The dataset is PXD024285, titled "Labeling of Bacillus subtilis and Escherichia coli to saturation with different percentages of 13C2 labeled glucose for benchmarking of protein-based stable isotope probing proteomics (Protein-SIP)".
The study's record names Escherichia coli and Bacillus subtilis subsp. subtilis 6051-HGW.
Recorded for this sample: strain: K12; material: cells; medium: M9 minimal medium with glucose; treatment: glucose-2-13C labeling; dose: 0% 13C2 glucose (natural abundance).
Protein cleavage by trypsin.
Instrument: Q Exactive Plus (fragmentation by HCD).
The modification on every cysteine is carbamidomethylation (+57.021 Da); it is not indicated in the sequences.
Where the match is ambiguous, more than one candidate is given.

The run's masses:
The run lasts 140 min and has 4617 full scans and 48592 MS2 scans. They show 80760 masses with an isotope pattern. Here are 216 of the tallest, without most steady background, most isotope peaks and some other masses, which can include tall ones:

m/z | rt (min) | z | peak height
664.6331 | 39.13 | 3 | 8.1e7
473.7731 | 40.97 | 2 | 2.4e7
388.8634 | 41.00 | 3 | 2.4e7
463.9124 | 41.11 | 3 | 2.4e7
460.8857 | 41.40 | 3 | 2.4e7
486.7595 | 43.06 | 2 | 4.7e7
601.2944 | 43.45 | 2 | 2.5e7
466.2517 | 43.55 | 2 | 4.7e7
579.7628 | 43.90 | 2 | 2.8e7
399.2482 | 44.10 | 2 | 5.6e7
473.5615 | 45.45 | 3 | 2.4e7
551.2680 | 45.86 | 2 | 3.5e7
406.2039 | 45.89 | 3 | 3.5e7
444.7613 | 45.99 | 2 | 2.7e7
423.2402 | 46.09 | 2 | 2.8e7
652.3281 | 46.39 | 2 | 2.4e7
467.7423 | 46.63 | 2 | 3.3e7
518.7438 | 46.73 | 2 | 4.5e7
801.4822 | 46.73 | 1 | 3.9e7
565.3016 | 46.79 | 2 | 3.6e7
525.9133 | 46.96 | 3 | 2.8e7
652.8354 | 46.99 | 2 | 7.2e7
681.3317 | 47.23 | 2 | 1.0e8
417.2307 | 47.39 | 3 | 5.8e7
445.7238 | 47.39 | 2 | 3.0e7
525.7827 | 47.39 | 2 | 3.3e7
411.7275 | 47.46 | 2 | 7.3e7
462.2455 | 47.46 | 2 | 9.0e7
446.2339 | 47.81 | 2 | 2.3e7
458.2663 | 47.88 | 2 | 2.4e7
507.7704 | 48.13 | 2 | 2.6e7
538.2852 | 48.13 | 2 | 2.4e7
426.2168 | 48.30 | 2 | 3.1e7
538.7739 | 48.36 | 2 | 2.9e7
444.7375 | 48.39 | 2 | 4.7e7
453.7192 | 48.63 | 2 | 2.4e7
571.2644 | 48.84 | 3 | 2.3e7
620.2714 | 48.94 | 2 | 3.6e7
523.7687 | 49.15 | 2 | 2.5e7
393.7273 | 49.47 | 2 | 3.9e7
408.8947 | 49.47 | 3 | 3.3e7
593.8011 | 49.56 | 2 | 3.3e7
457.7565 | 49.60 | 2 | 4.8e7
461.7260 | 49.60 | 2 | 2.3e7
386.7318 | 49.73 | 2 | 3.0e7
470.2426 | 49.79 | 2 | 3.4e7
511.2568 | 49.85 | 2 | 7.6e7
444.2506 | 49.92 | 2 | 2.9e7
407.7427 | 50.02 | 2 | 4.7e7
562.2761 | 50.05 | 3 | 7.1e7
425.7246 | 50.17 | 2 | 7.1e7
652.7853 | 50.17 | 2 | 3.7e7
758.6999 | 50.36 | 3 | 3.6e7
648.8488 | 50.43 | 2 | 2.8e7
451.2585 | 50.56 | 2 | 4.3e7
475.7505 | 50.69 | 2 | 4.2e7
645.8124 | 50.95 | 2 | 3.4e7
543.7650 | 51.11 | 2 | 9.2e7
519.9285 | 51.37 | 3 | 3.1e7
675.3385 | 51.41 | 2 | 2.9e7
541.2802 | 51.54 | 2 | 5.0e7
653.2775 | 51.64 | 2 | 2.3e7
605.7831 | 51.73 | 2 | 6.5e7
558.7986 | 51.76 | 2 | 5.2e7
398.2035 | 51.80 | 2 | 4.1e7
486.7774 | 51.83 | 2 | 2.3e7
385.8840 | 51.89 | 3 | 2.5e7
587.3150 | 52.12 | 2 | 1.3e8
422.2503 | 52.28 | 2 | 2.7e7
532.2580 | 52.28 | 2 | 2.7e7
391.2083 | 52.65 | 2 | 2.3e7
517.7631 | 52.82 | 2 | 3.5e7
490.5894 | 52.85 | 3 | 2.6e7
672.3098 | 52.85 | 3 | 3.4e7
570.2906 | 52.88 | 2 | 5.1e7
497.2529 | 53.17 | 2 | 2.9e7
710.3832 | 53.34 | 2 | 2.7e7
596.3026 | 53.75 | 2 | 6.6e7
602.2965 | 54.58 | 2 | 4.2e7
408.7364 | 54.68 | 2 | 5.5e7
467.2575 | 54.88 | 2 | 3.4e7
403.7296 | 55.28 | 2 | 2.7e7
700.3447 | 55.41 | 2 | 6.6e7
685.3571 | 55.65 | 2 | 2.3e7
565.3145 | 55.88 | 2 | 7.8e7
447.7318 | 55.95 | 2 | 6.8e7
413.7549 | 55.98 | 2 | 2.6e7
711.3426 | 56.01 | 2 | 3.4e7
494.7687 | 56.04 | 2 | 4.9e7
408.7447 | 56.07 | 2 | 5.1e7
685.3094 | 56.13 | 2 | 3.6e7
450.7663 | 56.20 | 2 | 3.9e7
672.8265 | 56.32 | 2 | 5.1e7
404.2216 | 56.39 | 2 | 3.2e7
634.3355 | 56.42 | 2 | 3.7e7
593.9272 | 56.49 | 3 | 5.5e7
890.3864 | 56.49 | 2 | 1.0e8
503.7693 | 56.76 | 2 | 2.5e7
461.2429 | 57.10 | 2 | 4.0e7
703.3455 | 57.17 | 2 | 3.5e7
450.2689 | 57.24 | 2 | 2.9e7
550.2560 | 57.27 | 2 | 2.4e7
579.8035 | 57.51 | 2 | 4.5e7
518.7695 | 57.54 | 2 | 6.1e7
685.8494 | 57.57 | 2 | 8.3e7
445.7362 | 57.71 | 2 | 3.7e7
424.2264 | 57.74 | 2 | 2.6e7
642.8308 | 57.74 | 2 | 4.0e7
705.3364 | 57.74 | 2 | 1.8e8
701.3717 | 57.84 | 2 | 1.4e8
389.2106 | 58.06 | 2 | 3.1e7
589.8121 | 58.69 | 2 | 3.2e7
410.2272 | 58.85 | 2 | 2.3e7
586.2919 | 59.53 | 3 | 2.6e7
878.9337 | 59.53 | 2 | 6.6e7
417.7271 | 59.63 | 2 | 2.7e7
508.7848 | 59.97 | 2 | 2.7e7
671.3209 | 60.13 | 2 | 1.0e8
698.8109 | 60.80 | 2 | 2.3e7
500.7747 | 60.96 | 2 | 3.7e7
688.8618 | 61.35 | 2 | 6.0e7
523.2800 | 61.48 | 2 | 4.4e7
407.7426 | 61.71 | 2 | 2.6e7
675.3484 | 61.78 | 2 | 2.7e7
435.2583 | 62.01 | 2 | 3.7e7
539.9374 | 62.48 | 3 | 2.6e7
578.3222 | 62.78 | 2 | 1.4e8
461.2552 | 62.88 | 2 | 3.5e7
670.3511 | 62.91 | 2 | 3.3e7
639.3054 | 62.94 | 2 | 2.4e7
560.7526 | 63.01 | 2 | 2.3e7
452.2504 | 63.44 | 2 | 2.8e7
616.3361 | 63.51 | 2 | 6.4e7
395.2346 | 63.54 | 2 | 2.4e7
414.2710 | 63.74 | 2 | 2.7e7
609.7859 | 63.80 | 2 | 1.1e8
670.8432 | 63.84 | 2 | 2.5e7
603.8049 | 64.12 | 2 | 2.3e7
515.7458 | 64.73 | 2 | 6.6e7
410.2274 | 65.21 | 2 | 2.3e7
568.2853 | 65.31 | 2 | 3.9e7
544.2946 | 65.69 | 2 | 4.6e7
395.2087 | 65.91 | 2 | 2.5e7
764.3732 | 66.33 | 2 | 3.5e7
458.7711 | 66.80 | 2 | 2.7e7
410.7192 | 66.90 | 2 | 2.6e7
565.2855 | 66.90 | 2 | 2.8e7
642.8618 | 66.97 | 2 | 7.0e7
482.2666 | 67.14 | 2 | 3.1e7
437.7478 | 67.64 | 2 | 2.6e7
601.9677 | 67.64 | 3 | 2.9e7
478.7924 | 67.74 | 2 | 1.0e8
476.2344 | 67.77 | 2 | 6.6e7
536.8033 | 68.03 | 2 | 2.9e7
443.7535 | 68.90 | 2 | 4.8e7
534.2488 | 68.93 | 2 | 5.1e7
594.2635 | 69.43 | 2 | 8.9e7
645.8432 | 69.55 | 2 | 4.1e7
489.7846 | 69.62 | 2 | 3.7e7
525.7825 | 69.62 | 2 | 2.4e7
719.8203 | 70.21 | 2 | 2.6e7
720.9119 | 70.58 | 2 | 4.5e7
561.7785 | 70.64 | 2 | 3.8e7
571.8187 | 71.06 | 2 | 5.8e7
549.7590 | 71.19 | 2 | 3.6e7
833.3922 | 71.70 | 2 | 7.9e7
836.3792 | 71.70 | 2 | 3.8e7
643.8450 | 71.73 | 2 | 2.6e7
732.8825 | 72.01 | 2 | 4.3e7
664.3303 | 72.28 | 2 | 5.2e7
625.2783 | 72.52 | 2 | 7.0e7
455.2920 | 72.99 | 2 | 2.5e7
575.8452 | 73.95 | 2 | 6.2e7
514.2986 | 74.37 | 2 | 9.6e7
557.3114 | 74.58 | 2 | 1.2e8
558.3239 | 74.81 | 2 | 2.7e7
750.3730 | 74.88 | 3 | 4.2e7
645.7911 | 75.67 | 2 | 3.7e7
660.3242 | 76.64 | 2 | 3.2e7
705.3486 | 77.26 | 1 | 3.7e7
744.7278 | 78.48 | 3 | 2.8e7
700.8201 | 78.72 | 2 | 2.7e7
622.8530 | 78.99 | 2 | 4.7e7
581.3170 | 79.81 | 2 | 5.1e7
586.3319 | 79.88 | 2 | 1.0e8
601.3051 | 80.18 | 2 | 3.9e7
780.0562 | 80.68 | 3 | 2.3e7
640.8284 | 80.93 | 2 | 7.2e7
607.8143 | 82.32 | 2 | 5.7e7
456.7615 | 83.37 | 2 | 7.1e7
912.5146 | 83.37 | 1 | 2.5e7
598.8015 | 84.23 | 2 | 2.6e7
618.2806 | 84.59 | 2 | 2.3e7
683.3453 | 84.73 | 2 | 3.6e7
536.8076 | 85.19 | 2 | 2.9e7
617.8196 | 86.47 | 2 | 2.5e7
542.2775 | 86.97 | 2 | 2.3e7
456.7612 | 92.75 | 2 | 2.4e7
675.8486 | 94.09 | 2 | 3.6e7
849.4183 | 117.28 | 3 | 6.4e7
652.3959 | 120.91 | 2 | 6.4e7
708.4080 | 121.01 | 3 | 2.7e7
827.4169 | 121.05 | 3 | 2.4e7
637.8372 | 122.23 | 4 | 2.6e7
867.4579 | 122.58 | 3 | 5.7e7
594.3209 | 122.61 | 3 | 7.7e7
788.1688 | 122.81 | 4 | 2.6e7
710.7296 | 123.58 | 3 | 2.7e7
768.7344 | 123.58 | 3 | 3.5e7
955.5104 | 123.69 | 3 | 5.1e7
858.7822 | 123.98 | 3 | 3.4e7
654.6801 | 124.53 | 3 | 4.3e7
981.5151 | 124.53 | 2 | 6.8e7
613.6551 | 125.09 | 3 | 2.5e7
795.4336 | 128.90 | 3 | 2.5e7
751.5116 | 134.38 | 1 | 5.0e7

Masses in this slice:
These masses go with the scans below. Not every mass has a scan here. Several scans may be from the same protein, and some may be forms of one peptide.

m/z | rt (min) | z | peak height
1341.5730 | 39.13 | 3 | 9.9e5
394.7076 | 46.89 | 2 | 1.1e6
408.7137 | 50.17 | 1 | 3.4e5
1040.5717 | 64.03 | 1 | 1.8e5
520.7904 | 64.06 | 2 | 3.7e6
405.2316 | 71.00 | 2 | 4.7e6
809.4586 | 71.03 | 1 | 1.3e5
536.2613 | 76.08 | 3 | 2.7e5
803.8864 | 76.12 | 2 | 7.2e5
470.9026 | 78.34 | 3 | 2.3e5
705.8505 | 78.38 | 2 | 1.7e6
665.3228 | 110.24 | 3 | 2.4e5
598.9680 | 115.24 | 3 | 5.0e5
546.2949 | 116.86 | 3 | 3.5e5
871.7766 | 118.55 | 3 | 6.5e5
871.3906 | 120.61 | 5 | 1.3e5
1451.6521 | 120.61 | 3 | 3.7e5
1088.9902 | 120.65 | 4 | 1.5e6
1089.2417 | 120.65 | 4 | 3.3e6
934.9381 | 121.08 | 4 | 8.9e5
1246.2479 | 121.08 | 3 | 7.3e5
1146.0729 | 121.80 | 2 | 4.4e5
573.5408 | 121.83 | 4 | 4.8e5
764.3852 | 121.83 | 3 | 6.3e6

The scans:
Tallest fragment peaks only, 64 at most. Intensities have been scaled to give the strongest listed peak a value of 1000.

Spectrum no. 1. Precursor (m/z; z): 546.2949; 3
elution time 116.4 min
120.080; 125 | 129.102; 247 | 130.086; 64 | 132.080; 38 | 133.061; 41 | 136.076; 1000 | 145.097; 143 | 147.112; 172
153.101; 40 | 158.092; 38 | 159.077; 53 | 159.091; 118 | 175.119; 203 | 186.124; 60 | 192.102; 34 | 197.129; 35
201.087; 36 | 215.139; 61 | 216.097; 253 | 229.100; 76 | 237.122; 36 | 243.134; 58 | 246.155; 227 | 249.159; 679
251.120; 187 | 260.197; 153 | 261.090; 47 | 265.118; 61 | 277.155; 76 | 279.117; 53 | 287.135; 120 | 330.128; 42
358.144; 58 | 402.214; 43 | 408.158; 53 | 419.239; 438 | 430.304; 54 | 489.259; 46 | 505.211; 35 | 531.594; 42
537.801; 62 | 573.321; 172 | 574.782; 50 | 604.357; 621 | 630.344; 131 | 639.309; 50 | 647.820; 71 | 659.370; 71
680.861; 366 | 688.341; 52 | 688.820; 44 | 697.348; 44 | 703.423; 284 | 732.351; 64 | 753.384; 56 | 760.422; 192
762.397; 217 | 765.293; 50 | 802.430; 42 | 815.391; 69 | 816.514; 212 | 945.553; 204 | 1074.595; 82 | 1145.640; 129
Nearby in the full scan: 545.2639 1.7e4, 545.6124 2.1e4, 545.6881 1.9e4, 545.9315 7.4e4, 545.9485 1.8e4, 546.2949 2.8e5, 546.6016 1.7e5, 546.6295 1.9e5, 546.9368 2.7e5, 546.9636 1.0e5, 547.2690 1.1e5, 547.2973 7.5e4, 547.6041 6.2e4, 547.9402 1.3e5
Fragment matches: y1+ +R (175.119); y3+ +PF (419.239); y5+ +GK (604.357); y6+ +V (703.423); y7+ +L (816.514); y8+ +E (945.553); y9+ +E (1074.595); y9++ (537.801); y10+ +A (1145.640); y10++ (573.321); y11++ +N (630.344); y12++ +T (680.861); y13++ +Y (762.397); b2+ +IY (277.155); y1-NH3+ (158.092); y3-NH3+ (402.214); y13-H2O++ (753.384); a2+ (249.159); internal-GK (186.124); internal-AE (201.087); internal-EL-CO (215.139); internal-TN (216.097); internal-YT-CO (237.122); internal-EL (243.134); internal-YT (265.118); internal-TNA (287.135); internal-AEE (330.128); imm F (120.080); imm Y (136.076)
Assignment: IYTNAEELVGKPFR
Confidence: near certain

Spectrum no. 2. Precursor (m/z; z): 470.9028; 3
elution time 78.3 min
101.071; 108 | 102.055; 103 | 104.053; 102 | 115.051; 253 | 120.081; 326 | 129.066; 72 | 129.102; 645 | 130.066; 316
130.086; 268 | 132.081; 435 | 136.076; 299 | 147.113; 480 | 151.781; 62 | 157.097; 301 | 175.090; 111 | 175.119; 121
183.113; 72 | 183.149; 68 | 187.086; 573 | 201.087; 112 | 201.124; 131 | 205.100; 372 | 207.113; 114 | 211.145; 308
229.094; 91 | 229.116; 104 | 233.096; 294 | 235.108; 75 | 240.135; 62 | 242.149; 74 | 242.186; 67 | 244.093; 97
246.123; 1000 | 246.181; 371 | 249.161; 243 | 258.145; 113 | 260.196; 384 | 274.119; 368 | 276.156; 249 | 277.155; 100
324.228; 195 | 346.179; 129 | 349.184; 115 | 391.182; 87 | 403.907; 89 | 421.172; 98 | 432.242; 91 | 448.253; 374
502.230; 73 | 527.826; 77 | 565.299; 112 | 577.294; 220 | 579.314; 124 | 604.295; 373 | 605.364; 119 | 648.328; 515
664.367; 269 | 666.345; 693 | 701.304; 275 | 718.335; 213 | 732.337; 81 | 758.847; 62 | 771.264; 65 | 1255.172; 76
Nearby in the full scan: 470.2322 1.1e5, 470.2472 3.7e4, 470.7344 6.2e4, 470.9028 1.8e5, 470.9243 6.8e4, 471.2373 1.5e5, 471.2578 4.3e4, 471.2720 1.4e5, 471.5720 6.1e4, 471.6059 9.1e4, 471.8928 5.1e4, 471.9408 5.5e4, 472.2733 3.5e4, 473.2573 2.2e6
Fragment matches: y1+ +K (147.113); y2+ +E (276.156); y3+ +D (391.182); y6+ +GGV (604.295); y7+ +N (718.335); b2+ +TM (233.096); b3+ +L (346.179); y1-H2O+ (129.102); y1-NH3+ (130.086); y2-H2O+ (258.145); y2-NH3++ (130.066); y3-H2O++ (187.086); y7-NH3+ (701.304); a2+ (205.100); internal-NGG (229.094); imm E (102.055); imm M (104.053); imm Y (136.076)
Assignment: TMLYAINGGVDEK
Confidence: near certain

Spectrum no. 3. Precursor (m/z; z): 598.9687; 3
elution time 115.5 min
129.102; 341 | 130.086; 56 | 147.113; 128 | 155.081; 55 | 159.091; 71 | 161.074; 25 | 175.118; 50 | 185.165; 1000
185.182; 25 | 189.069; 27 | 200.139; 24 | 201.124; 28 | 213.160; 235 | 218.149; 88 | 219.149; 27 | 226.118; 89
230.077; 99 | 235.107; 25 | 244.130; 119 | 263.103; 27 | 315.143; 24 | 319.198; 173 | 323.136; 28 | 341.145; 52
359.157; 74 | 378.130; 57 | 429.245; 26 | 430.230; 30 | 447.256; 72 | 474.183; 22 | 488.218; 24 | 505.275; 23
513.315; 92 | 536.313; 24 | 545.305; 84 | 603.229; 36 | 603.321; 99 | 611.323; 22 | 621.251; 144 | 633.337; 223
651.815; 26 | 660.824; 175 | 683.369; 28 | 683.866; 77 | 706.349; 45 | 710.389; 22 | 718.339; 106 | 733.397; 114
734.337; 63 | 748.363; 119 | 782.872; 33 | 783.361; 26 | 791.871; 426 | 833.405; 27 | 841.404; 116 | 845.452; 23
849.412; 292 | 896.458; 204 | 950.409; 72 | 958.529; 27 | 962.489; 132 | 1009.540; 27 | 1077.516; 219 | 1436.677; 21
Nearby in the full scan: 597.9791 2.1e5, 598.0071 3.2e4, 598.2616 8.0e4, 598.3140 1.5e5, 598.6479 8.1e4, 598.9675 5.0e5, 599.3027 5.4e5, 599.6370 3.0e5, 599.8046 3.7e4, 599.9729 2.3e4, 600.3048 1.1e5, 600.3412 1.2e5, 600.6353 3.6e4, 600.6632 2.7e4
Fragment matches: y1+ +K (147.113); y2+ +A (218.149); y3+ +T (319.198); y4+ +Q (447.256); y5+ +W (633.337); y6+ +D (748.363); y7+ +T (849.412); y8+ +I (962.489); y9+ +D (1077.516); y11++ +DK (660.824); y12++ +D (718.339); y13++ +F (791.871); y14++ +V (841.404); b2+ +IV (213.160); b7+ (833.405); y1-H2O+ (129.102); y1-NH3+ (130.086); y2-H2O+ (200.139); y2-NH3+ (201.124); y4-H2O+ (429.245); y4-NH3+ (430.230); y11-H2O++ (651.815); y13-H2O++ (782.872); y13-NH3++ (783.361); a2+ (185.165); internal-FD-CO (235.107); internal-DK (244.130); internal-FD (263.103); internal-WQ (315.143); internal-DDK (359.157); internal-FDD (378.130); internal-DDKD (474.183); imm W (159.091)
Assignment: IVFDDKDITDWQTAK
Confidence: near certain

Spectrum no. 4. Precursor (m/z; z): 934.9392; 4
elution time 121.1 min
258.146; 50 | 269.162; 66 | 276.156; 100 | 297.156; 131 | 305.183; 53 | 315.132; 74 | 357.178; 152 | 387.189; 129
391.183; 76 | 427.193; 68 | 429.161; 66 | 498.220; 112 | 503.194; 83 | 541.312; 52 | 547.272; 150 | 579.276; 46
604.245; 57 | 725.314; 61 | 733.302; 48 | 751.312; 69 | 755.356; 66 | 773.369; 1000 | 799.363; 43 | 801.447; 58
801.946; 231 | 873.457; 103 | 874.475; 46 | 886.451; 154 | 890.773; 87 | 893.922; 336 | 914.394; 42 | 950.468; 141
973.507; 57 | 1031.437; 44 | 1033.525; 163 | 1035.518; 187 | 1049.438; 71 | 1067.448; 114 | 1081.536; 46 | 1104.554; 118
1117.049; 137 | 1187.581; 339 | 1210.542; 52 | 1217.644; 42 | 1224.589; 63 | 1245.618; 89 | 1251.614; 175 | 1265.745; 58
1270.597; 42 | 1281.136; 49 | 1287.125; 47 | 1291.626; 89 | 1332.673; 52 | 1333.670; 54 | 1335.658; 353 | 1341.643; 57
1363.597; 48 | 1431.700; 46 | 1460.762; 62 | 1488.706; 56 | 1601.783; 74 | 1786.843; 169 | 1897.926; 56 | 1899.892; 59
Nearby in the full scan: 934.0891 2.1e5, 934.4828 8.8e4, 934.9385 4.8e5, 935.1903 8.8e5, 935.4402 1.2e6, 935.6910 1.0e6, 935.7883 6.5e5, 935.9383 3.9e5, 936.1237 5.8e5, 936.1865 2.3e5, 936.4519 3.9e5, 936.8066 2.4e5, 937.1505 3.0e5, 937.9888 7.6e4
Fragment matches: y2+ +EK (276.156); y3+ +D (391.183); y5+ +GV (547.272); y7+ +PE (773.369); y7++ (387.189); y8+ +L (886.451); y9+ +F (1033.525); y10+ +A (1104.554); y11+ +I (1217.644); y12+ +D (1332.673); y13+ +K (1460.762); y17++ (973.507); y19++ +TD (1081.536); y21++ +PD (1187.581); y23++ +GA (1251.614); y24++ +A (1287.125); y25++ +P (1335.658); y25+++ (890.773); b3+ +GQE (315.132); b5+ +GM (503.194); b6+ +T (604.245); b7+ +F (751.312); b10+ +STQ (1067.448); b14+ (1363.597); y2-H2O+ (258.146); y7-H2O+ (755.356); b7-H2O+ (733.302); b10-H2O+ (1049.438); internal-QPA (297.156); internal-PDTD (429.161); internal-PEGVD (498.220); y12+ 13C (1333.670)
Assignment: GQEGMTFSTQPAGAPDTDWLADKDIAFLPEGVDEK
Confidence: near certain

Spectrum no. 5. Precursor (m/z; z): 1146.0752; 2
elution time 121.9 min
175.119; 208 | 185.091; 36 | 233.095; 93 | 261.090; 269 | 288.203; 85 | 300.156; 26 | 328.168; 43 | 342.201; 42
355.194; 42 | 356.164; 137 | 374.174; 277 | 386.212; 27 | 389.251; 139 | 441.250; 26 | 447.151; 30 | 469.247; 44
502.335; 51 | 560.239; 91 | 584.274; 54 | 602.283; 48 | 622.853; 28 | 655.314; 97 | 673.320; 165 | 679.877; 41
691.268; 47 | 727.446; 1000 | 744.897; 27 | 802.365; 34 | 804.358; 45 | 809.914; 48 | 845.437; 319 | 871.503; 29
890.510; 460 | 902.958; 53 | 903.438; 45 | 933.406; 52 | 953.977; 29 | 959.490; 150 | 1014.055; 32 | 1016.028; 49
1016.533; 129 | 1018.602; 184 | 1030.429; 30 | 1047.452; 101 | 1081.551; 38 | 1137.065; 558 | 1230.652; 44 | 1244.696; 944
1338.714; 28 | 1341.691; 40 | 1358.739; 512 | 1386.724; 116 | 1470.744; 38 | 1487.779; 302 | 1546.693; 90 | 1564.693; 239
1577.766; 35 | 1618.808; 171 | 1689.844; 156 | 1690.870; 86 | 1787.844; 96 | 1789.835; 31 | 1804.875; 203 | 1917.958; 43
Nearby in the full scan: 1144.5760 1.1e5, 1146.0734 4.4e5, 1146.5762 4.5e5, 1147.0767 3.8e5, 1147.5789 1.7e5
Fragment matches: y1+ +R (175.119); y2+ +I (288.203); y3+ +T (389.251); y4+ +L (502.335); y6+ +PQ (727.446); y7+ +Y (890.510); y8+ +K (1018.602); y10+ +PE (1244.696); y10++ (622.853); y11+ +N (1358.739); y11++ (679.877); y12+ +E (1487.779); y13+ +M (1618.808); y13++ (809.914); y14+ +A (1689.844); y14++ (845.437); y15+ +D (1804.875); y15++ (902.958); y16+ +L (1917.958); y16++ (959.490); y17++ +L (1016.028); y18++ +M (1081.551); b2+ +EM (261.090); b3+ +L (374.174); b5+ +LD (602.283); b6+ +A (673.320); b7+ +M (804.358); b8+ +E (933.406); b9+ +N (1047.452); b13+ (1564.693); b15+ +PQ (1789.835); y12-NH3+ (1470.744); y15-NH3+ (1787.844); b3-H2O+ (356.164); b4-H2O+ (469.247); b5-H2O+ (584.274); b6-H2O+ (655.314); b9-NH3+ (1030.429); b13-H2O+ (1546.693); a2+ (233.095); parent-H2O++ (1137.065); internal-LDA (300.156); internal-LLD (342.201); internal-PEK (355.194); internal-DAME (447.151)
Assignment: EMLLDAMENPEKYPQLTIR
Confidence: near certain

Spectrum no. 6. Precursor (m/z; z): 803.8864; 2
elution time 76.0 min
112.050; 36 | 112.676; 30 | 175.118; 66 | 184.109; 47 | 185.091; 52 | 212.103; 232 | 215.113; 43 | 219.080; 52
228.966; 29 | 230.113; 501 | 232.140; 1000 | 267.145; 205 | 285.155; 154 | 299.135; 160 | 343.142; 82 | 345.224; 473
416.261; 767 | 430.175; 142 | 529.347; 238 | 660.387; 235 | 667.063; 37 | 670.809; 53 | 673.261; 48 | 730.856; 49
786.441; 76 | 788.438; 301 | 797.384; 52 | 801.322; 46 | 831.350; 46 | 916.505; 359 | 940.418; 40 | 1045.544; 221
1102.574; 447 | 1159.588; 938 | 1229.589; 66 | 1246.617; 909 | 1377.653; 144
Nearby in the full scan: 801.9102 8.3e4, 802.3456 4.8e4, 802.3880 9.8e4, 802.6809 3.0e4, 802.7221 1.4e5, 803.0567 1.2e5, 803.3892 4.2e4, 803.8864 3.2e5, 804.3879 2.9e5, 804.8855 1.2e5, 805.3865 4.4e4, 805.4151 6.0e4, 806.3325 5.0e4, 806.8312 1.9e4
Fragment matches: y1+ +R (175.118); y2+ +G (232.140); y3+ +I (345.224); y4+ +A (416.261); y5+ +L (529.347); y6+ +M (660.387); y7+ +Q (788.438); y8+ +Q (916.505); y9+ +E (1045.544); y10+ +G (1102.574); y11+ +G (1159.588); y12+ +S (1246.617); y13+ +M (1377.653); b3+ +AGT (230.113); y2-NH3+ (215.113); y12-NH3+ (1229.589); y14-H2O++ (730.856); b3-H2O+ (212.103); b4-H2O+ (343.142); b5-H2O+ (430.175); b8-H2O+ (673.261); b9-H2O+ (801.322); internal-MS (219.080)
Assignment: AGTMSGGEQQMLAIGR
Confidence: near certain

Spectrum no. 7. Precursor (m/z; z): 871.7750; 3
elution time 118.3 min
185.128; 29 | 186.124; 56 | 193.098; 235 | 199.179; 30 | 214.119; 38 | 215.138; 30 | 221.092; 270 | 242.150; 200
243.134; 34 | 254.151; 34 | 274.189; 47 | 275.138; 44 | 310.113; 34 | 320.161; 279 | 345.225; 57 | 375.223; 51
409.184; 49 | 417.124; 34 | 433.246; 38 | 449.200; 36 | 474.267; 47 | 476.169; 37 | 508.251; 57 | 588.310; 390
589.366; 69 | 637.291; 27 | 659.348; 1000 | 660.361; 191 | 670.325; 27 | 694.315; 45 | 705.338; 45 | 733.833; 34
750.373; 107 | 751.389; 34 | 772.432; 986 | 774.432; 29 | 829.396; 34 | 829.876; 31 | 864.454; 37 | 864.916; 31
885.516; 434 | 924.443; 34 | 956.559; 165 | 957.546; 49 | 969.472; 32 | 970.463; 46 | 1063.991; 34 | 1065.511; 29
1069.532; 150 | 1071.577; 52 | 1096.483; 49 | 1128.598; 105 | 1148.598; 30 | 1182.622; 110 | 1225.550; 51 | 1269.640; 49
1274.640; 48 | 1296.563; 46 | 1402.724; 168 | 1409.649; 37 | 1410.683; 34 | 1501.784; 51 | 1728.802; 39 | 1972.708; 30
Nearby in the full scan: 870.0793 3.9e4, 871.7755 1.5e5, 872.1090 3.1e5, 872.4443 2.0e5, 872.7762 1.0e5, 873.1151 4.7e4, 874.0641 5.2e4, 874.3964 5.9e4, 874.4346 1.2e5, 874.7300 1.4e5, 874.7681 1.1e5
Fragment matches: y2+ +VR (274.189); y3+ +A (345.225); y4+ +E (474.267); y5+ +N (588.310); y6+ +A (659.348); y7+ +L (772.432); y8+ +L (885.516); y9+ +A (956.559); y10+ +D (1071.577); y11+ +G (1128.598); b2+ +GY (221.092); b3+ +V (320.161); b4+ +L (433.246); b9+ (970.463); b10+ +V (1069.532); b11+ +L (1182.622); b12+ +S (1269.640); b16++ (829.396); b17+ +A (1728.802); b17++ (864.916); b19-NH3++ (969.472); a2+ (193.098); internal-AL (185.128); internal-LE-CO (215.138); internal-LE (243.134); internal-N(+0.98)GH (310.113); internal-N(+0.98)GHV (409.184)
Assignment: GYVLEN(+0.98)GHVVLSDTGDALLANEAVR
Confidence: very likely

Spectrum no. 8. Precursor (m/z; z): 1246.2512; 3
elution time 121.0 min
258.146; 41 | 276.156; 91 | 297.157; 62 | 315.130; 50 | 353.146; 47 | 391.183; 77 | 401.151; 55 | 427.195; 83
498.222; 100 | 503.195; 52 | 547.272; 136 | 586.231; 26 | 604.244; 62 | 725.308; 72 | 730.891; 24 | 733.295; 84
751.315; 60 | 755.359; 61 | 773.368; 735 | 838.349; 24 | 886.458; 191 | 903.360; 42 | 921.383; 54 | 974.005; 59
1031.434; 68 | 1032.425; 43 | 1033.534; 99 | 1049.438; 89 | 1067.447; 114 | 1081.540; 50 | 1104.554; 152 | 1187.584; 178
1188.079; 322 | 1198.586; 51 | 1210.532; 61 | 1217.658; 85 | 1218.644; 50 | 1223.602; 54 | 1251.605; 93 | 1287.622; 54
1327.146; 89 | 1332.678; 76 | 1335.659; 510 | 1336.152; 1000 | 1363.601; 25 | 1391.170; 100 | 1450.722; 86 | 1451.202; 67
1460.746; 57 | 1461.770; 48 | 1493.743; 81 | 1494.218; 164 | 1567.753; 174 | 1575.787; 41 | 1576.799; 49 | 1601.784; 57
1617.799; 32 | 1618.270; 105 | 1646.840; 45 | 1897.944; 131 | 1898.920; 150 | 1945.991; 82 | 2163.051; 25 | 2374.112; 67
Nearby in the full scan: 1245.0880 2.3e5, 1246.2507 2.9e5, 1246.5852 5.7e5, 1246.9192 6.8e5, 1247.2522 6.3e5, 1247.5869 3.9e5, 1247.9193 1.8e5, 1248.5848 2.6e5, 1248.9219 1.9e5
The same neutral mass as scan 4, in a different charge state and at about the same time. The peaks in common include that scan's y10+, y11+, y12+, y13+, y19++, y21++, y23++ and y25++.
Fragment matches: y2+ +EK (276.156); y3+ +D (391.183); y5+ +GV (547.272); y7+ +PE (773.368); y8+ +L (886.458); y9+ +F (1033.534); y10+ +A (1104.554); y11+ +I (1217.658); y12+ +D (1332.678); y13+ +K (1460.746); y13++ (730.891); y14+ +D (1575.787); y15+ +A (1646.840); y17+ +WL (1945.991); y19++ +TD (1081.540); y21+ +PD (2374.112); y21++ (1187.584); y23++ +GA (1251.605); y25++ +PA (1335.659); y28++ +STQ (1493.743); y30++ +TF (1617.799); b3+ +GQE (315.130); b5+ +GM (503.195); b6+ +T (604.244); b7+ +F (751.315); b8+ +S (838.349); b10+ +TQ (1067.447); b14+ (1363.601); y2-H2O+ (258.146); y7-H2O+ (755.359); y25-NH3++ (1327.146); y26-NH3++ (1391.170); b6-H2O+ (586.231); b7-H2O+ (733.295); b9-H2O+ (921.383); b10-H2O+ (1049.438); internal-QPA (297.157); internal-PEGVD (498.222); y21++ 13C (1188.079); y25++ 13C (1336.152); y14+ 13C (1576.799)
Assignment: GQEGMTFSTQPAGAPDTDWLADKDIAFLPEGVDEK
Confidence: near certain

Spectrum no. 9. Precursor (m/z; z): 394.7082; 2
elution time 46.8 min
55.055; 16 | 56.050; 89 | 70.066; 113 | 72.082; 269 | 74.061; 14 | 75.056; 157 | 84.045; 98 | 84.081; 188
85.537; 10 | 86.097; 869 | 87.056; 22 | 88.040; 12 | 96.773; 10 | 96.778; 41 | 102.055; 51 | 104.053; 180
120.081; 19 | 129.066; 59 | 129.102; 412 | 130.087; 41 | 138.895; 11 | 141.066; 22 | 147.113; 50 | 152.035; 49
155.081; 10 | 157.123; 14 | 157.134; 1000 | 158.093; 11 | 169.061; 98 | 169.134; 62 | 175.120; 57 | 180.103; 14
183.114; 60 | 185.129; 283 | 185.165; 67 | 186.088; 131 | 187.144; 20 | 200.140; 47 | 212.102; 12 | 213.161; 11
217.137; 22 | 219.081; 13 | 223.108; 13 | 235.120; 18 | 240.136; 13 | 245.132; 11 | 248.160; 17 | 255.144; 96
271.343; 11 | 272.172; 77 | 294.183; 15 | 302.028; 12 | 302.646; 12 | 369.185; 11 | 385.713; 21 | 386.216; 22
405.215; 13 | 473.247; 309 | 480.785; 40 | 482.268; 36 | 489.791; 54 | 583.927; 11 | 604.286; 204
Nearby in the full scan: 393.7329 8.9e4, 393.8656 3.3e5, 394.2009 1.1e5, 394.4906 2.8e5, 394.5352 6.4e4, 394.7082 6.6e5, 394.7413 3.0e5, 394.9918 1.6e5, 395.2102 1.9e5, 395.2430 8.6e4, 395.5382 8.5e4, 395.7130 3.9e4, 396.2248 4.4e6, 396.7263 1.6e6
Fragment matches: y1+ +R (175.120); y2+ +P (272.172); y3+ +N (386.216); y4+ +S (473.247); y5+ +M (604.286); y5++ (302.646); b2+ +AL (185.129); y1-NH3+ (158.093); y2-NH3+ (255.144); y3-NH3+ (369.185); a2+ (157.134); internal-NP (212.102); internal-LM-CO (217.137); internal-MS (219.081); internal-LM (245.132); imm P (70.066); imm L/I (86.097); imm N (87.056); imm M (104.053)
Assignment: ALMSNPR
Confidence: near certain

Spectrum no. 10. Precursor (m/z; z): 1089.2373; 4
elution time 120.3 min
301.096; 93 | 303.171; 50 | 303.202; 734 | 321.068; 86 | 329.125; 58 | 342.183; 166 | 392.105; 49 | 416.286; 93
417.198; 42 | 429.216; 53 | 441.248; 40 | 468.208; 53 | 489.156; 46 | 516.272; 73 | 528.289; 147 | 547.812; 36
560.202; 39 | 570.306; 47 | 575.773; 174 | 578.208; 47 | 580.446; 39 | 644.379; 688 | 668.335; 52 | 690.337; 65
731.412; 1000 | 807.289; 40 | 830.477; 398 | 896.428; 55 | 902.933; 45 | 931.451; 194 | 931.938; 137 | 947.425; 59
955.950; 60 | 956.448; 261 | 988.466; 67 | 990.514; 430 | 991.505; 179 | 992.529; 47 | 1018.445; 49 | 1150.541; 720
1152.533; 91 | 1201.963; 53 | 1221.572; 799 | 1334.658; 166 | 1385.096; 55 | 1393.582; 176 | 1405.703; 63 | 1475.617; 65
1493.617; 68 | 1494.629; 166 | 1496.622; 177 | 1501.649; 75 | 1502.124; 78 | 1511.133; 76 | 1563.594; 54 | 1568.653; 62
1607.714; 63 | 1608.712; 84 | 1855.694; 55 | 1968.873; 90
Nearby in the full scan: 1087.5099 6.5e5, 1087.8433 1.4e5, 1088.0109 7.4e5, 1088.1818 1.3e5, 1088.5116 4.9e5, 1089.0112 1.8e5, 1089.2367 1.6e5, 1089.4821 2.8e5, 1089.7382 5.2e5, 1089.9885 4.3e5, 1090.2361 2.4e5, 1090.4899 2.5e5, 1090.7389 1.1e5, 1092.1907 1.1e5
Fragment matches: y3+ +VGK (303.202); y4+ +I (416.286); y6+ +PM (644.379); y7+ +S (731.412); y8+ +V (830.477); y9+ +C (990.514); y10+ +C (1150.541); y10++ (575.773); y11+ +A (1221.572); y12+ +I (1334.658); y13+ +A (1405.703); b5+ (516.272); b7+ +SS (690.337); b14+ (1568.653); b17+ +LMR (1968.873); b24++ (1393.582); b26-H2O++ (1501.649); b26-NH3++ (1502.124); internal-CC (321.068); internal-PMI (342.183); internal-ACC (392.105); internal-SIDT (417.198); internal-SPMI (429.216)
Assignment: VSIDTSSLQYEN(+0.98)DDLMRPDFNNDDYAIACCVSPMIVGK
Confidence: toss-up
Close rivals: VSIDTSSLQYENDDLMRPDFNN(+0.98)DDYAIACCVSPMIVGK, long shot; VSIDTSSLQYENDDLMRPDFN(+0.98)NDDYAIACCVSPMIVGK, long shot
Positional isomers that this scan does not fully resolve.

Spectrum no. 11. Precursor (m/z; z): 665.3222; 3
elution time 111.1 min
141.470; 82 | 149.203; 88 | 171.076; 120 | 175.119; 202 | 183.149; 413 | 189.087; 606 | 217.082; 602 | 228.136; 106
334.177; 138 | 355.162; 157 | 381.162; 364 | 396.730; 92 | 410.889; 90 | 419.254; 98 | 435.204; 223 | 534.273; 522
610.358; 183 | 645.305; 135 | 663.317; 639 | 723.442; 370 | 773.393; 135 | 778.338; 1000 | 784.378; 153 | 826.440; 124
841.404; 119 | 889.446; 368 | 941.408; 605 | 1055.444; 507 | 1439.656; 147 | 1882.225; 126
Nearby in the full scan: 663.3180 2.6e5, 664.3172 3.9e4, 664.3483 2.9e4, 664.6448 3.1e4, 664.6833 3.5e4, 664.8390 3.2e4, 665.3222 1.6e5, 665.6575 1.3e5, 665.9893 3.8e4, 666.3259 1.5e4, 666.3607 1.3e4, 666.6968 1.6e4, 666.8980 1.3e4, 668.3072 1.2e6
Fragment matches: y1+ +R (175.119); y3+ +ME (435.204); y4+ +V (534.273); y5+ +E (663.317); y6+ +D (778.338); y7+ +Y (941.408); y8+ +N (1055.444); y12+ (1439.656); y13++ +K (784.378); y15++ +PI (889.446); b2+ +SE (217.082); b8+ (826.440); y5-H2O+ (645.305); y6-NH3++ (381.162); a2+ (189.087); internal-LN (228.136); internal-PIKGDV (610.358)
Assignment: SEPIKGDVLNYDEVMER
Confidence: near certain

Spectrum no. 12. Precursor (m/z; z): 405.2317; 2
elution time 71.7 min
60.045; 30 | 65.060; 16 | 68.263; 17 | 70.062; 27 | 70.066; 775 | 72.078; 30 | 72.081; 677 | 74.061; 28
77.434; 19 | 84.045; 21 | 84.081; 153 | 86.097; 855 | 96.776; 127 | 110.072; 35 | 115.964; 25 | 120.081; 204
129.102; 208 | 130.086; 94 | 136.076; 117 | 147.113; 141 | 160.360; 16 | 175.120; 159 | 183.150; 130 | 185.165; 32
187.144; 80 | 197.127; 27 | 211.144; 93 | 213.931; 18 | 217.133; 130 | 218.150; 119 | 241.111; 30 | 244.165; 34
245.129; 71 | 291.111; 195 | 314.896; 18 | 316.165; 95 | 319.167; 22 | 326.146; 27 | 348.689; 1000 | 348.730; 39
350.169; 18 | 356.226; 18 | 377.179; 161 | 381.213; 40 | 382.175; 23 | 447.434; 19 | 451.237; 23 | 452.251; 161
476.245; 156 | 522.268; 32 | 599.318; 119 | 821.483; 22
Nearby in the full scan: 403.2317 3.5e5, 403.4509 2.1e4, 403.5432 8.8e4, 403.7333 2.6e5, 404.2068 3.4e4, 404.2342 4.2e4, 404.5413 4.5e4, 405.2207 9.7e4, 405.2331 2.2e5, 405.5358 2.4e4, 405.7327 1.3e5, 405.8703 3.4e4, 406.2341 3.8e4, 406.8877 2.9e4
Fragment matches: y1+ +K (147.113); y2+ +A (218.150); y3+ +Y (381.213); y4+ +A (452.251); y5+ +F (599.318); y6++ +P (348.689); b2+ +LP (211.144); y1-H2O+ (129.102); y1-NH3+ (130.086); a2+ (183.150); internal-PF-CO (217.133); internal-PF (245.129); internal-PFA (316.165); internal-FAY (382.175); imm P (70.066); imm K-NH3 (84.081); imm L/I (86.097); imm F (120.081); imm Y (136.076)
Assignment: LPFAYAK
Confidence: near certain

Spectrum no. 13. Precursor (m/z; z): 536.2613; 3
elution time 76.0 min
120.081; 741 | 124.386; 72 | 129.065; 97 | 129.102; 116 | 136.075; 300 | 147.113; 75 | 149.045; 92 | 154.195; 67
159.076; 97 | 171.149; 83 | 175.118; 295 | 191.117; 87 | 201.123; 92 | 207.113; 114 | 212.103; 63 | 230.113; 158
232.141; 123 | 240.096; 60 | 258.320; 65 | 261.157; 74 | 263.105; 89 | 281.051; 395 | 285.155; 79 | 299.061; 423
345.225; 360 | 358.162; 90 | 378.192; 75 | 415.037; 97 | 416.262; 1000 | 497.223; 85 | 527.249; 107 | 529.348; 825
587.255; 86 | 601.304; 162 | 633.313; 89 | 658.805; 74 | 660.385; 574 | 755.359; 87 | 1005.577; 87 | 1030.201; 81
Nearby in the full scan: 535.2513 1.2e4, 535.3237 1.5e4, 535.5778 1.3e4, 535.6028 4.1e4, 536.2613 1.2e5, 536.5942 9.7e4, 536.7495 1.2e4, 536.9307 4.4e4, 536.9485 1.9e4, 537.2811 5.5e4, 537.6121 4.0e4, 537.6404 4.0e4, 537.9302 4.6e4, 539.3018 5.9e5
Same neutral mass as scan 6, in a different charge state and at about the same time. Shared peaks include scan 6's b3+, y1+, y2+, y3+, y4+, y5+ and y6+.
Fragment matches: y1+ +R (175.118); y2+ +G (232.141); y3+ +I (345.225); y4+ +A (416.262); y5+ +L (529.348); y6+ +M (660.385); b2+ +AG (129.065); b3+ +T (230.113); b3-H2O+ (212.103); internal-GT (159.076)
Assignment: AGTMSGGEQQMLAIGR
Confidence: near certain

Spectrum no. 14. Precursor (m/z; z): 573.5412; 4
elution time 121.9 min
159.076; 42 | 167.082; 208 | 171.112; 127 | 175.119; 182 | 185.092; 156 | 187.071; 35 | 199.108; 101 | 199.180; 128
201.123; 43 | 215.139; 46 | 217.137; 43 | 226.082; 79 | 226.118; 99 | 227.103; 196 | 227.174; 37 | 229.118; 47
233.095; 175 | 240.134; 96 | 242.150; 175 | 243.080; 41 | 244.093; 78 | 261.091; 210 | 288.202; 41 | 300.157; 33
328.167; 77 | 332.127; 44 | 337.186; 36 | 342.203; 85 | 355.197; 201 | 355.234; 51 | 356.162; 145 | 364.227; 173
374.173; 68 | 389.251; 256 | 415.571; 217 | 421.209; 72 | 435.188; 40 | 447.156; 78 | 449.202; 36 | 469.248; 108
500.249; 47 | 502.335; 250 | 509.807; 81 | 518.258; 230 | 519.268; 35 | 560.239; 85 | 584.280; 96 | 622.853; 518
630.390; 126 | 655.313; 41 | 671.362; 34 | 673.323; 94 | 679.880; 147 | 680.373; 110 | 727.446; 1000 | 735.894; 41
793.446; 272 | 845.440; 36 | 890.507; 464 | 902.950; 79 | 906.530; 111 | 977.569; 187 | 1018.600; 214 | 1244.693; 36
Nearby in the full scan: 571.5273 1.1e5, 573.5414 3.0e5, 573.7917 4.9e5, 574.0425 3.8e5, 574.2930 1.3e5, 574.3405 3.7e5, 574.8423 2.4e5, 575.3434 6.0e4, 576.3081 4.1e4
The same neutral mass as scan 5, in a different charge state and at about the same time. Shared peaks include that scan's y6+, y7+, y8+, y10+, y10++, y11++, y14++ and y15++.
Fragment matches: y1+ +R (175.119); y2+ +I (288.202); y3+ +T (389.251); y4+ +L (502.335); y5+ +Q (630.390); y6+ +P (727.446); y6++ (364.227); y7+ +Y (890.507); y8+ +K (1018.600); y8++ (509.807); y10+ +PE (1244.693); y10++ (622.853); y10+++ (415.571); y11++ +N (679.880); y14++ +AME (845.440); y15++ +D (902.950); b2+ +EM (261.091); b3+ +L (374.173); b6+ +LDA (673.323); y11-NH3++ (671.362); b2-H2O+ (243.080); b3-H2O+ (356.162); b4-H2O+ (469.248); b5-H2O+ (584.280); b6-H2O+ (655.313); a2+ (233.095); internal-DA-CO (159.076); internal-DA (187.071); internal-PE-CO (199.108); internal-LL-CO (199.180); internal-LD-CO (201.123); internal-LT (215.139); internal-EN-H2O (226.082); internal-PQ (226.118); internal-PE (227.103); internal-LL (227.174); internal-LD (229.118); internal-QL (242.150); internal-EN (244.093); internal-LDA (300.157); internal-AME (332.127); internal-PEK-H2O (337.186); internal-LLD (342.203); internal-PEK (355.197); internal-EKY (421.209); internal-DAME (447.156); internal-PEKY (518.258)
Assignment: EMLLDAMENPEKYPQLTIR
Confidence: near certain

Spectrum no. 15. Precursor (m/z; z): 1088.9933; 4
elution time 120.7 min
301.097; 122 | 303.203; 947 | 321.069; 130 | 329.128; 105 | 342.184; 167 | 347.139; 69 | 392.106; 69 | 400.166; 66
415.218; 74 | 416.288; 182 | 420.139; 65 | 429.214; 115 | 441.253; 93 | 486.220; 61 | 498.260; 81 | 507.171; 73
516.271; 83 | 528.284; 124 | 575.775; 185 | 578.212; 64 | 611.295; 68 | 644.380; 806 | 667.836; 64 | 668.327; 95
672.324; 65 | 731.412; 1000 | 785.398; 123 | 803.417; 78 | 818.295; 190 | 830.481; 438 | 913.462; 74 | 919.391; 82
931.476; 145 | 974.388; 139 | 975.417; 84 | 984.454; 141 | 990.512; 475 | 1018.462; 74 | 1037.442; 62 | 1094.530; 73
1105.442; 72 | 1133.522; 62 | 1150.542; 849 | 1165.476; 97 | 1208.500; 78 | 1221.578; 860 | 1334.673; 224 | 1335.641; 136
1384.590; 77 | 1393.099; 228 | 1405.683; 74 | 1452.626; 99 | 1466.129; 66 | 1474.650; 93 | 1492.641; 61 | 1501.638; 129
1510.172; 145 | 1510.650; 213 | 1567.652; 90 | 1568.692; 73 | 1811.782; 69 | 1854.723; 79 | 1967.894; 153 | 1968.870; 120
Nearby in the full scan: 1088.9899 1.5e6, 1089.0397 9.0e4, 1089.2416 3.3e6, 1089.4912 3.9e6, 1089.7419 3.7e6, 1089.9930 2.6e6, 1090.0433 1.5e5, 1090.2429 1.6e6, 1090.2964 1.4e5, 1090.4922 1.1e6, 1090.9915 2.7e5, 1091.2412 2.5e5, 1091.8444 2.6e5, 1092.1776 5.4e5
Fragment matches: y3+ +VGK (303.203); y4+ +I (416.288); y6+ +PM (644.380); y7+ +S (731.412); y8+ +V (830.481); y9+ +C (990.512); y10+ +C (1150.542); y10++ (575.775); y11+ +A (1221.578); y11++ (611.295); y12+ +I (1334.673); y12++ (667.836); y13+ +A (1405.683); b4+ (415.218); b5+ +T (516.271); b8+ +SSL (803.417); b9+ +Q (931.476); b10+ +Y (1094.530); b13+ +END (1452.626); b14+ +D (1567.652); b16+ +LM (1811.782); b17+ +R (1967.894); b17++ (984.454); b24++ (1393.099); b25++ +Y (1474.650); b26++ +A (1510.172); y10-NH3+ (1133.522); b5-H2O+ (498.260); b7-H2O+ (672.324); b8-H2O+ (785.398); b9-H2O+ (913.462); b24-NH3++ (1384.590); b25-NH3++ (1466.129); b26-NH3++ (1501.638); internal-CC (321.069); internal-CVS-H2O (329.128); internal-PMI (342.184); internal-CVS (347.139); internal-ACC (392.106); internal-CCV (420.139); internal-SPMI (429.214); internal-PMIV (441.253); internal-CCVS (507.171)
Assignment: VSIDTSSLQYENDDLMRPDFNNDDYAIACCVSPMIVGK
Confidence: near certain

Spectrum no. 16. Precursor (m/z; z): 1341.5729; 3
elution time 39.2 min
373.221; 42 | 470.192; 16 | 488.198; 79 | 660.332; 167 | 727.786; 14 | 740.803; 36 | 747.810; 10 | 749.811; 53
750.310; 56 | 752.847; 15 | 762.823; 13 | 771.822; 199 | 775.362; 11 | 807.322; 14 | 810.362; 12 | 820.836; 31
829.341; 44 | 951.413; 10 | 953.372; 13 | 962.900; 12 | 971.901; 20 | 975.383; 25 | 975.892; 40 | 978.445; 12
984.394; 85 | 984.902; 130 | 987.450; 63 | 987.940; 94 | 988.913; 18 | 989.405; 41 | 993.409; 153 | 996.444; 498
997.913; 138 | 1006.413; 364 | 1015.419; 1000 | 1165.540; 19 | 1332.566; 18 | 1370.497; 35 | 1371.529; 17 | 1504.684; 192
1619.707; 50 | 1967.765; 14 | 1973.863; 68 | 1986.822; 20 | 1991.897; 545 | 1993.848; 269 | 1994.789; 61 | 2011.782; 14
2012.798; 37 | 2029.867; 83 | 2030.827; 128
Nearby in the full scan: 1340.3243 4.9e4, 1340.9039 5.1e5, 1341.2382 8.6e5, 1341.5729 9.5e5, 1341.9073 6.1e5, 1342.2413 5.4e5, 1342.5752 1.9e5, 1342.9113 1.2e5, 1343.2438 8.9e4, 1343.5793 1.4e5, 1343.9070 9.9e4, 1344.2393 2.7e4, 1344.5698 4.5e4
Fragment matches: nothing assigned
Assignment: no reliable match

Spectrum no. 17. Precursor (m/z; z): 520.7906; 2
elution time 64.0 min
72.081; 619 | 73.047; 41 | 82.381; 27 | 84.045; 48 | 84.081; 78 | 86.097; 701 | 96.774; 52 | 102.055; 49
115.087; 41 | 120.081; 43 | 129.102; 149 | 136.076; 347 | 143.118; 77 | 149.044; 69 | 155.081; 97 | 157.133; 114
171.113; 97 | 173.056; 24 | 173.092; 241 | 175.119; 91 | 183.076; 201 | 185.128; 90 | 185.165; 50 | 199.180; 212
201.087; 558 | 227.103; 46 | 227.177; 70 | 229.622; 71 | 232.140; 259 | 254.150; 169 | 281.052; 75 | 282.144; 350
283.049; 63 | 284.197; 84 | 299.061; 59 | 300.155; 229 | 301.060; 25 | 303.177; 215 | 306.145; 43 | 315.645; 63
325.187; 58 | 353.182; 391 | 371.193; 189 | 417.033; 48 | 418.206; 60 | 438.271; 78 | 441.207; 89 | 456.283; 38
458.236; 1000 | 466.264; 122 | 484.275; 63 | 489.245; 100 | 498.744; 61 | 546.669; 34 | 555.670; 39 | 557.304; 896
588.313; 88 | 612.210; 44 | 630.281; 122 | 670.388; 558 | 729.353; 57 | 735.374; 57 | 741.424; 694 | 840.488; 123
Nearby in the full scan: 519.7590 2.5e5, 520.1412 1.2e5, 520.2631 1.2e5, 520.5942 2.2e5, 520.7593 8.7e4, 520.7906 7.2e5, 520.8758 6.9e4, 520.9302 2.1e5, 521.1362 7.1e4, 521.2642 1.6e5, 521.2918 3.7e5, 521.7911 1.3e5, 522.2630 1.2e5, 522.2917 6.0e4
Fragment matches: y1+ +R (175.119); y2+ +G (232.140); y4+ +PE (458.236); y5+ +V (557.304); y6+ +I (670.388); y7+ +A (741.424); y8+ +V (840.488); b2+ +EA (201.087); b3+ +V (300.155); b4+ +A (371.193); b5+ +I (484.275); y4-NH3+ (441.207); b2-H2O+ (183.076); b3-H2O+ (282.144); b4-H2O+ (353.182); b5-H2O+ (466.264); a1+ (102.055); a2+ (173.092); a5+ (456.283); internal-AV-CO (143.118); internal-AI-CO (157.133); internal-AV (171.113); internal-AI (185.128); internal-PE (227.103); internal-VAI (284.197); imm V (72.081); imm E-H2O (84.045); imm L/I (86.097)
Assignment: EAVAIVPEGR
Confidence: near certain

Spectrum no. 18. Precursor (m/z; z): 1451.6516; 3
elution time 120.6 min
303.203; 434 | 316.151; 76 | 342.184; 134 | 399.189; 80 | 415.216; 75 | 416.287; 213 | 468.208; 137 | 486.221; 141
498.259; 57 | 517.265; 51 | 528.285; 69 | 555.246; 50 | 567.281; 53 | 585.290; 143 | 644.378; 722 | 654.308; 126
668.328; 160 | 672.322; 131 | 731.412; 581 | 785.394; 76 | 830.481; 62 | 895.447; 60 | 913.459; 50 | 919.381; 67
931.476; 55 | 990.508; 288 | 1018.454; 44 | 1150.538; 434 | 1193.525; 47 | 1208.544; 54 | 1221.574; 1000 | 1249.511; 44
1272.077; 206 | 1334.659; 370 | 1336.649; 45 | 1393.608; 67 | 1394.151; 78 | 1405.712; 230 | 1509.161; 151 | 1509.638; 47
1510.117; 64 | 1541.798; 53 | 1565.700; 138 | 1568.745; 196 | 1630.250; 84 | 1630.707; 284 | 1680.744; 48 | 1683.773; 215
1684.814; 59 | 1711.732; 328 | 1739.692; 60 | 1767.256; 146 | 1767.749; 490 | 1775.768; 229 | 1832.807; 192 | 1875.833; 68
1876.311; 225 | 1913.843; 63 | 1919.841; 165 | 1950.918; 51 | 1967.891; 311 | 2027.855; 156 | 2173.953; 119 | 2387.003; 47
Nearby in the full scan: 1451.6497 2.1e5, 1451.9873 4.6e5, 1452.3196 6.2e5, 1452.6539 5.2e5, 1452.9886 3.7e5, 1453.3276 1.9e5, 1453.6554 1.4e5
Same neutral mass as scan 15, in a different charge state and at about the same time. Shared peaks include that scan's y6+, y7+, y8+, y9+, y10+, y11+, y12+ and y13+.
Fragment matches: y3+ +VGK (303.203); y4+ +I (416.287); y6+ +PM (644.378); y7+ +S (731.412); y8+ +V (830.481); y9+ +C (990.508); y10+ +C (1150.538); y11+ +A (1221.574); y12+ +I (1334.659); y13+ +A (1405.712); y14+ +Y (1568.745); y15+ +D (1683.773); y19+ (2173.953); y21++ +PD (1193.525); y27++ (1565.700); y29++ +YE (1711.732); y30++ +Q (1775.768); y32++ +SL (1875.833); b4+ (415.216); b9+ (931.476); b15+ (1680.744); b17+ +MR (1967.891); y30-NH3++ (1767.256); b5-H2O+ (498.259); b6-H2O+ (585.290); b7-H2O+ (672.322); b8-H2O+ (785.394); b9-H2O+ (913.459); internal-SID (316.151); internal-PMI (342.184); y30-NH3++ 13C (1767.749)
Assignment: VSIDTSSLQYENDDLMRPDFNNDDYAIACCVSPMIVGK
Confidence: near certain

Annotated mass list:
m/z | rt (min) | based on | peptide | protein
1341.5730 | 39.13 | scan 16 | unknown | -
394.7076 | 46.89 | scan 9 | ALMSNPR | livF
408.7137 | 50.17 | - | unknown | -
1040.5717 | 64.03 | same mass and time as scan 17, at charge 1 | EAVAIVPEGR | livF
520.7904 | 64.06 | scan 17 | EAVAIVPEGR | livF
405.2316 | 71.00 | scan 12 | LPFAYAK | pflB
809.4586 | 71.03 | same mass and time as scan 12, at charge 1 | LPFAYAK | pflB
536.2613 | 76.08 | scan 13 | AGTMSGGEQQMLAIGR | livF
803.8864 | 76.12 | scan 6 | AGTMSGGEQQMLAIGR | livF
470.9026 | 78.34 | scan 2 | TMLYAINGGVDEK | pflB
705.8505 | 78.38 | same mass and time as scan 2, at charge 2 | TMLYAINGGVDEK | pflB
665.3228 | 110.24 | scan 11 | SEPIKGDVLNYDEVMER | pflB
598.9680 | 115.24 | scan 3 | IVFDDKDITDWQTAK | livF
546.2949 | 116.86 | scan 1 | IYTNAEELVGKPFR | rcsF
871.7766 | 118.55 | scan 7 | GYVLEN(+0.98)GHVVLSDTGDALLANEAVR | livF
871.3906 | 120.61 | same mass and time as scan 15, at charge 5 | VSIDTSSLQYENDDLMRPDFNNDDYAIACCVSPMIVGK | pflB
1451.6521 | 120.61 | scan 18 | VSIDTSSLQYENDDLMRPDFNNDDYAIACCVSPMIVGK | pflB
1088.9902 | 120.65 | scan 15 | VSIDTSSLQYENDDLMRPDFNNDDYAIACCVSPMIVGK | pflB
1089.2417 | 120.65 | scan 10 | VSIDTSSLQYEN(+0.98)DDLMRPDFNNDDYAIACCVSPMIVGK (site uncertain) | pflB
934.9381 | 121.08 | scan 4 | GQEGMTFSTQPAGAPDTDWLADKDIAFLPEGVDEK | tabA
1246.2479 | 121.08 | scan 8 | GQEGMTFSTQPAGAPDTDWLADKDIAFLPEGVDEK | tabA
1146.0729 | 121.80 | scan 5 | EMLLDAMENPEKYPQLTIR | pflB
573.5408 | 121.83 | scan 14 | EMLLDAMENPEKYPQLTIR | pflB
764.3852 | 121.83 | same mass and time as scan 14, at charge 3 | EMLLDAMENPEKYPQLTIR | pflB

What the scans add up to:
- Scans 2, 5, 10, 11, 12, 14, 15 and 18: 5 peptides of Formate acetyltransferase 1 (pflB, P09373). These scans cover residues 391-428, 442-454, 463-479, 655-661 and 714-732 of its 760 residues.
- Scans 3, 6, 7, 9, 13 and 17: 5 peptides of High-affinity branched-chain amino acid transport ATP-binding protein LivF (livF, P22731). These scans cover residues 62-76, 80-89, 135-157 and 207-231 of its 237 residues.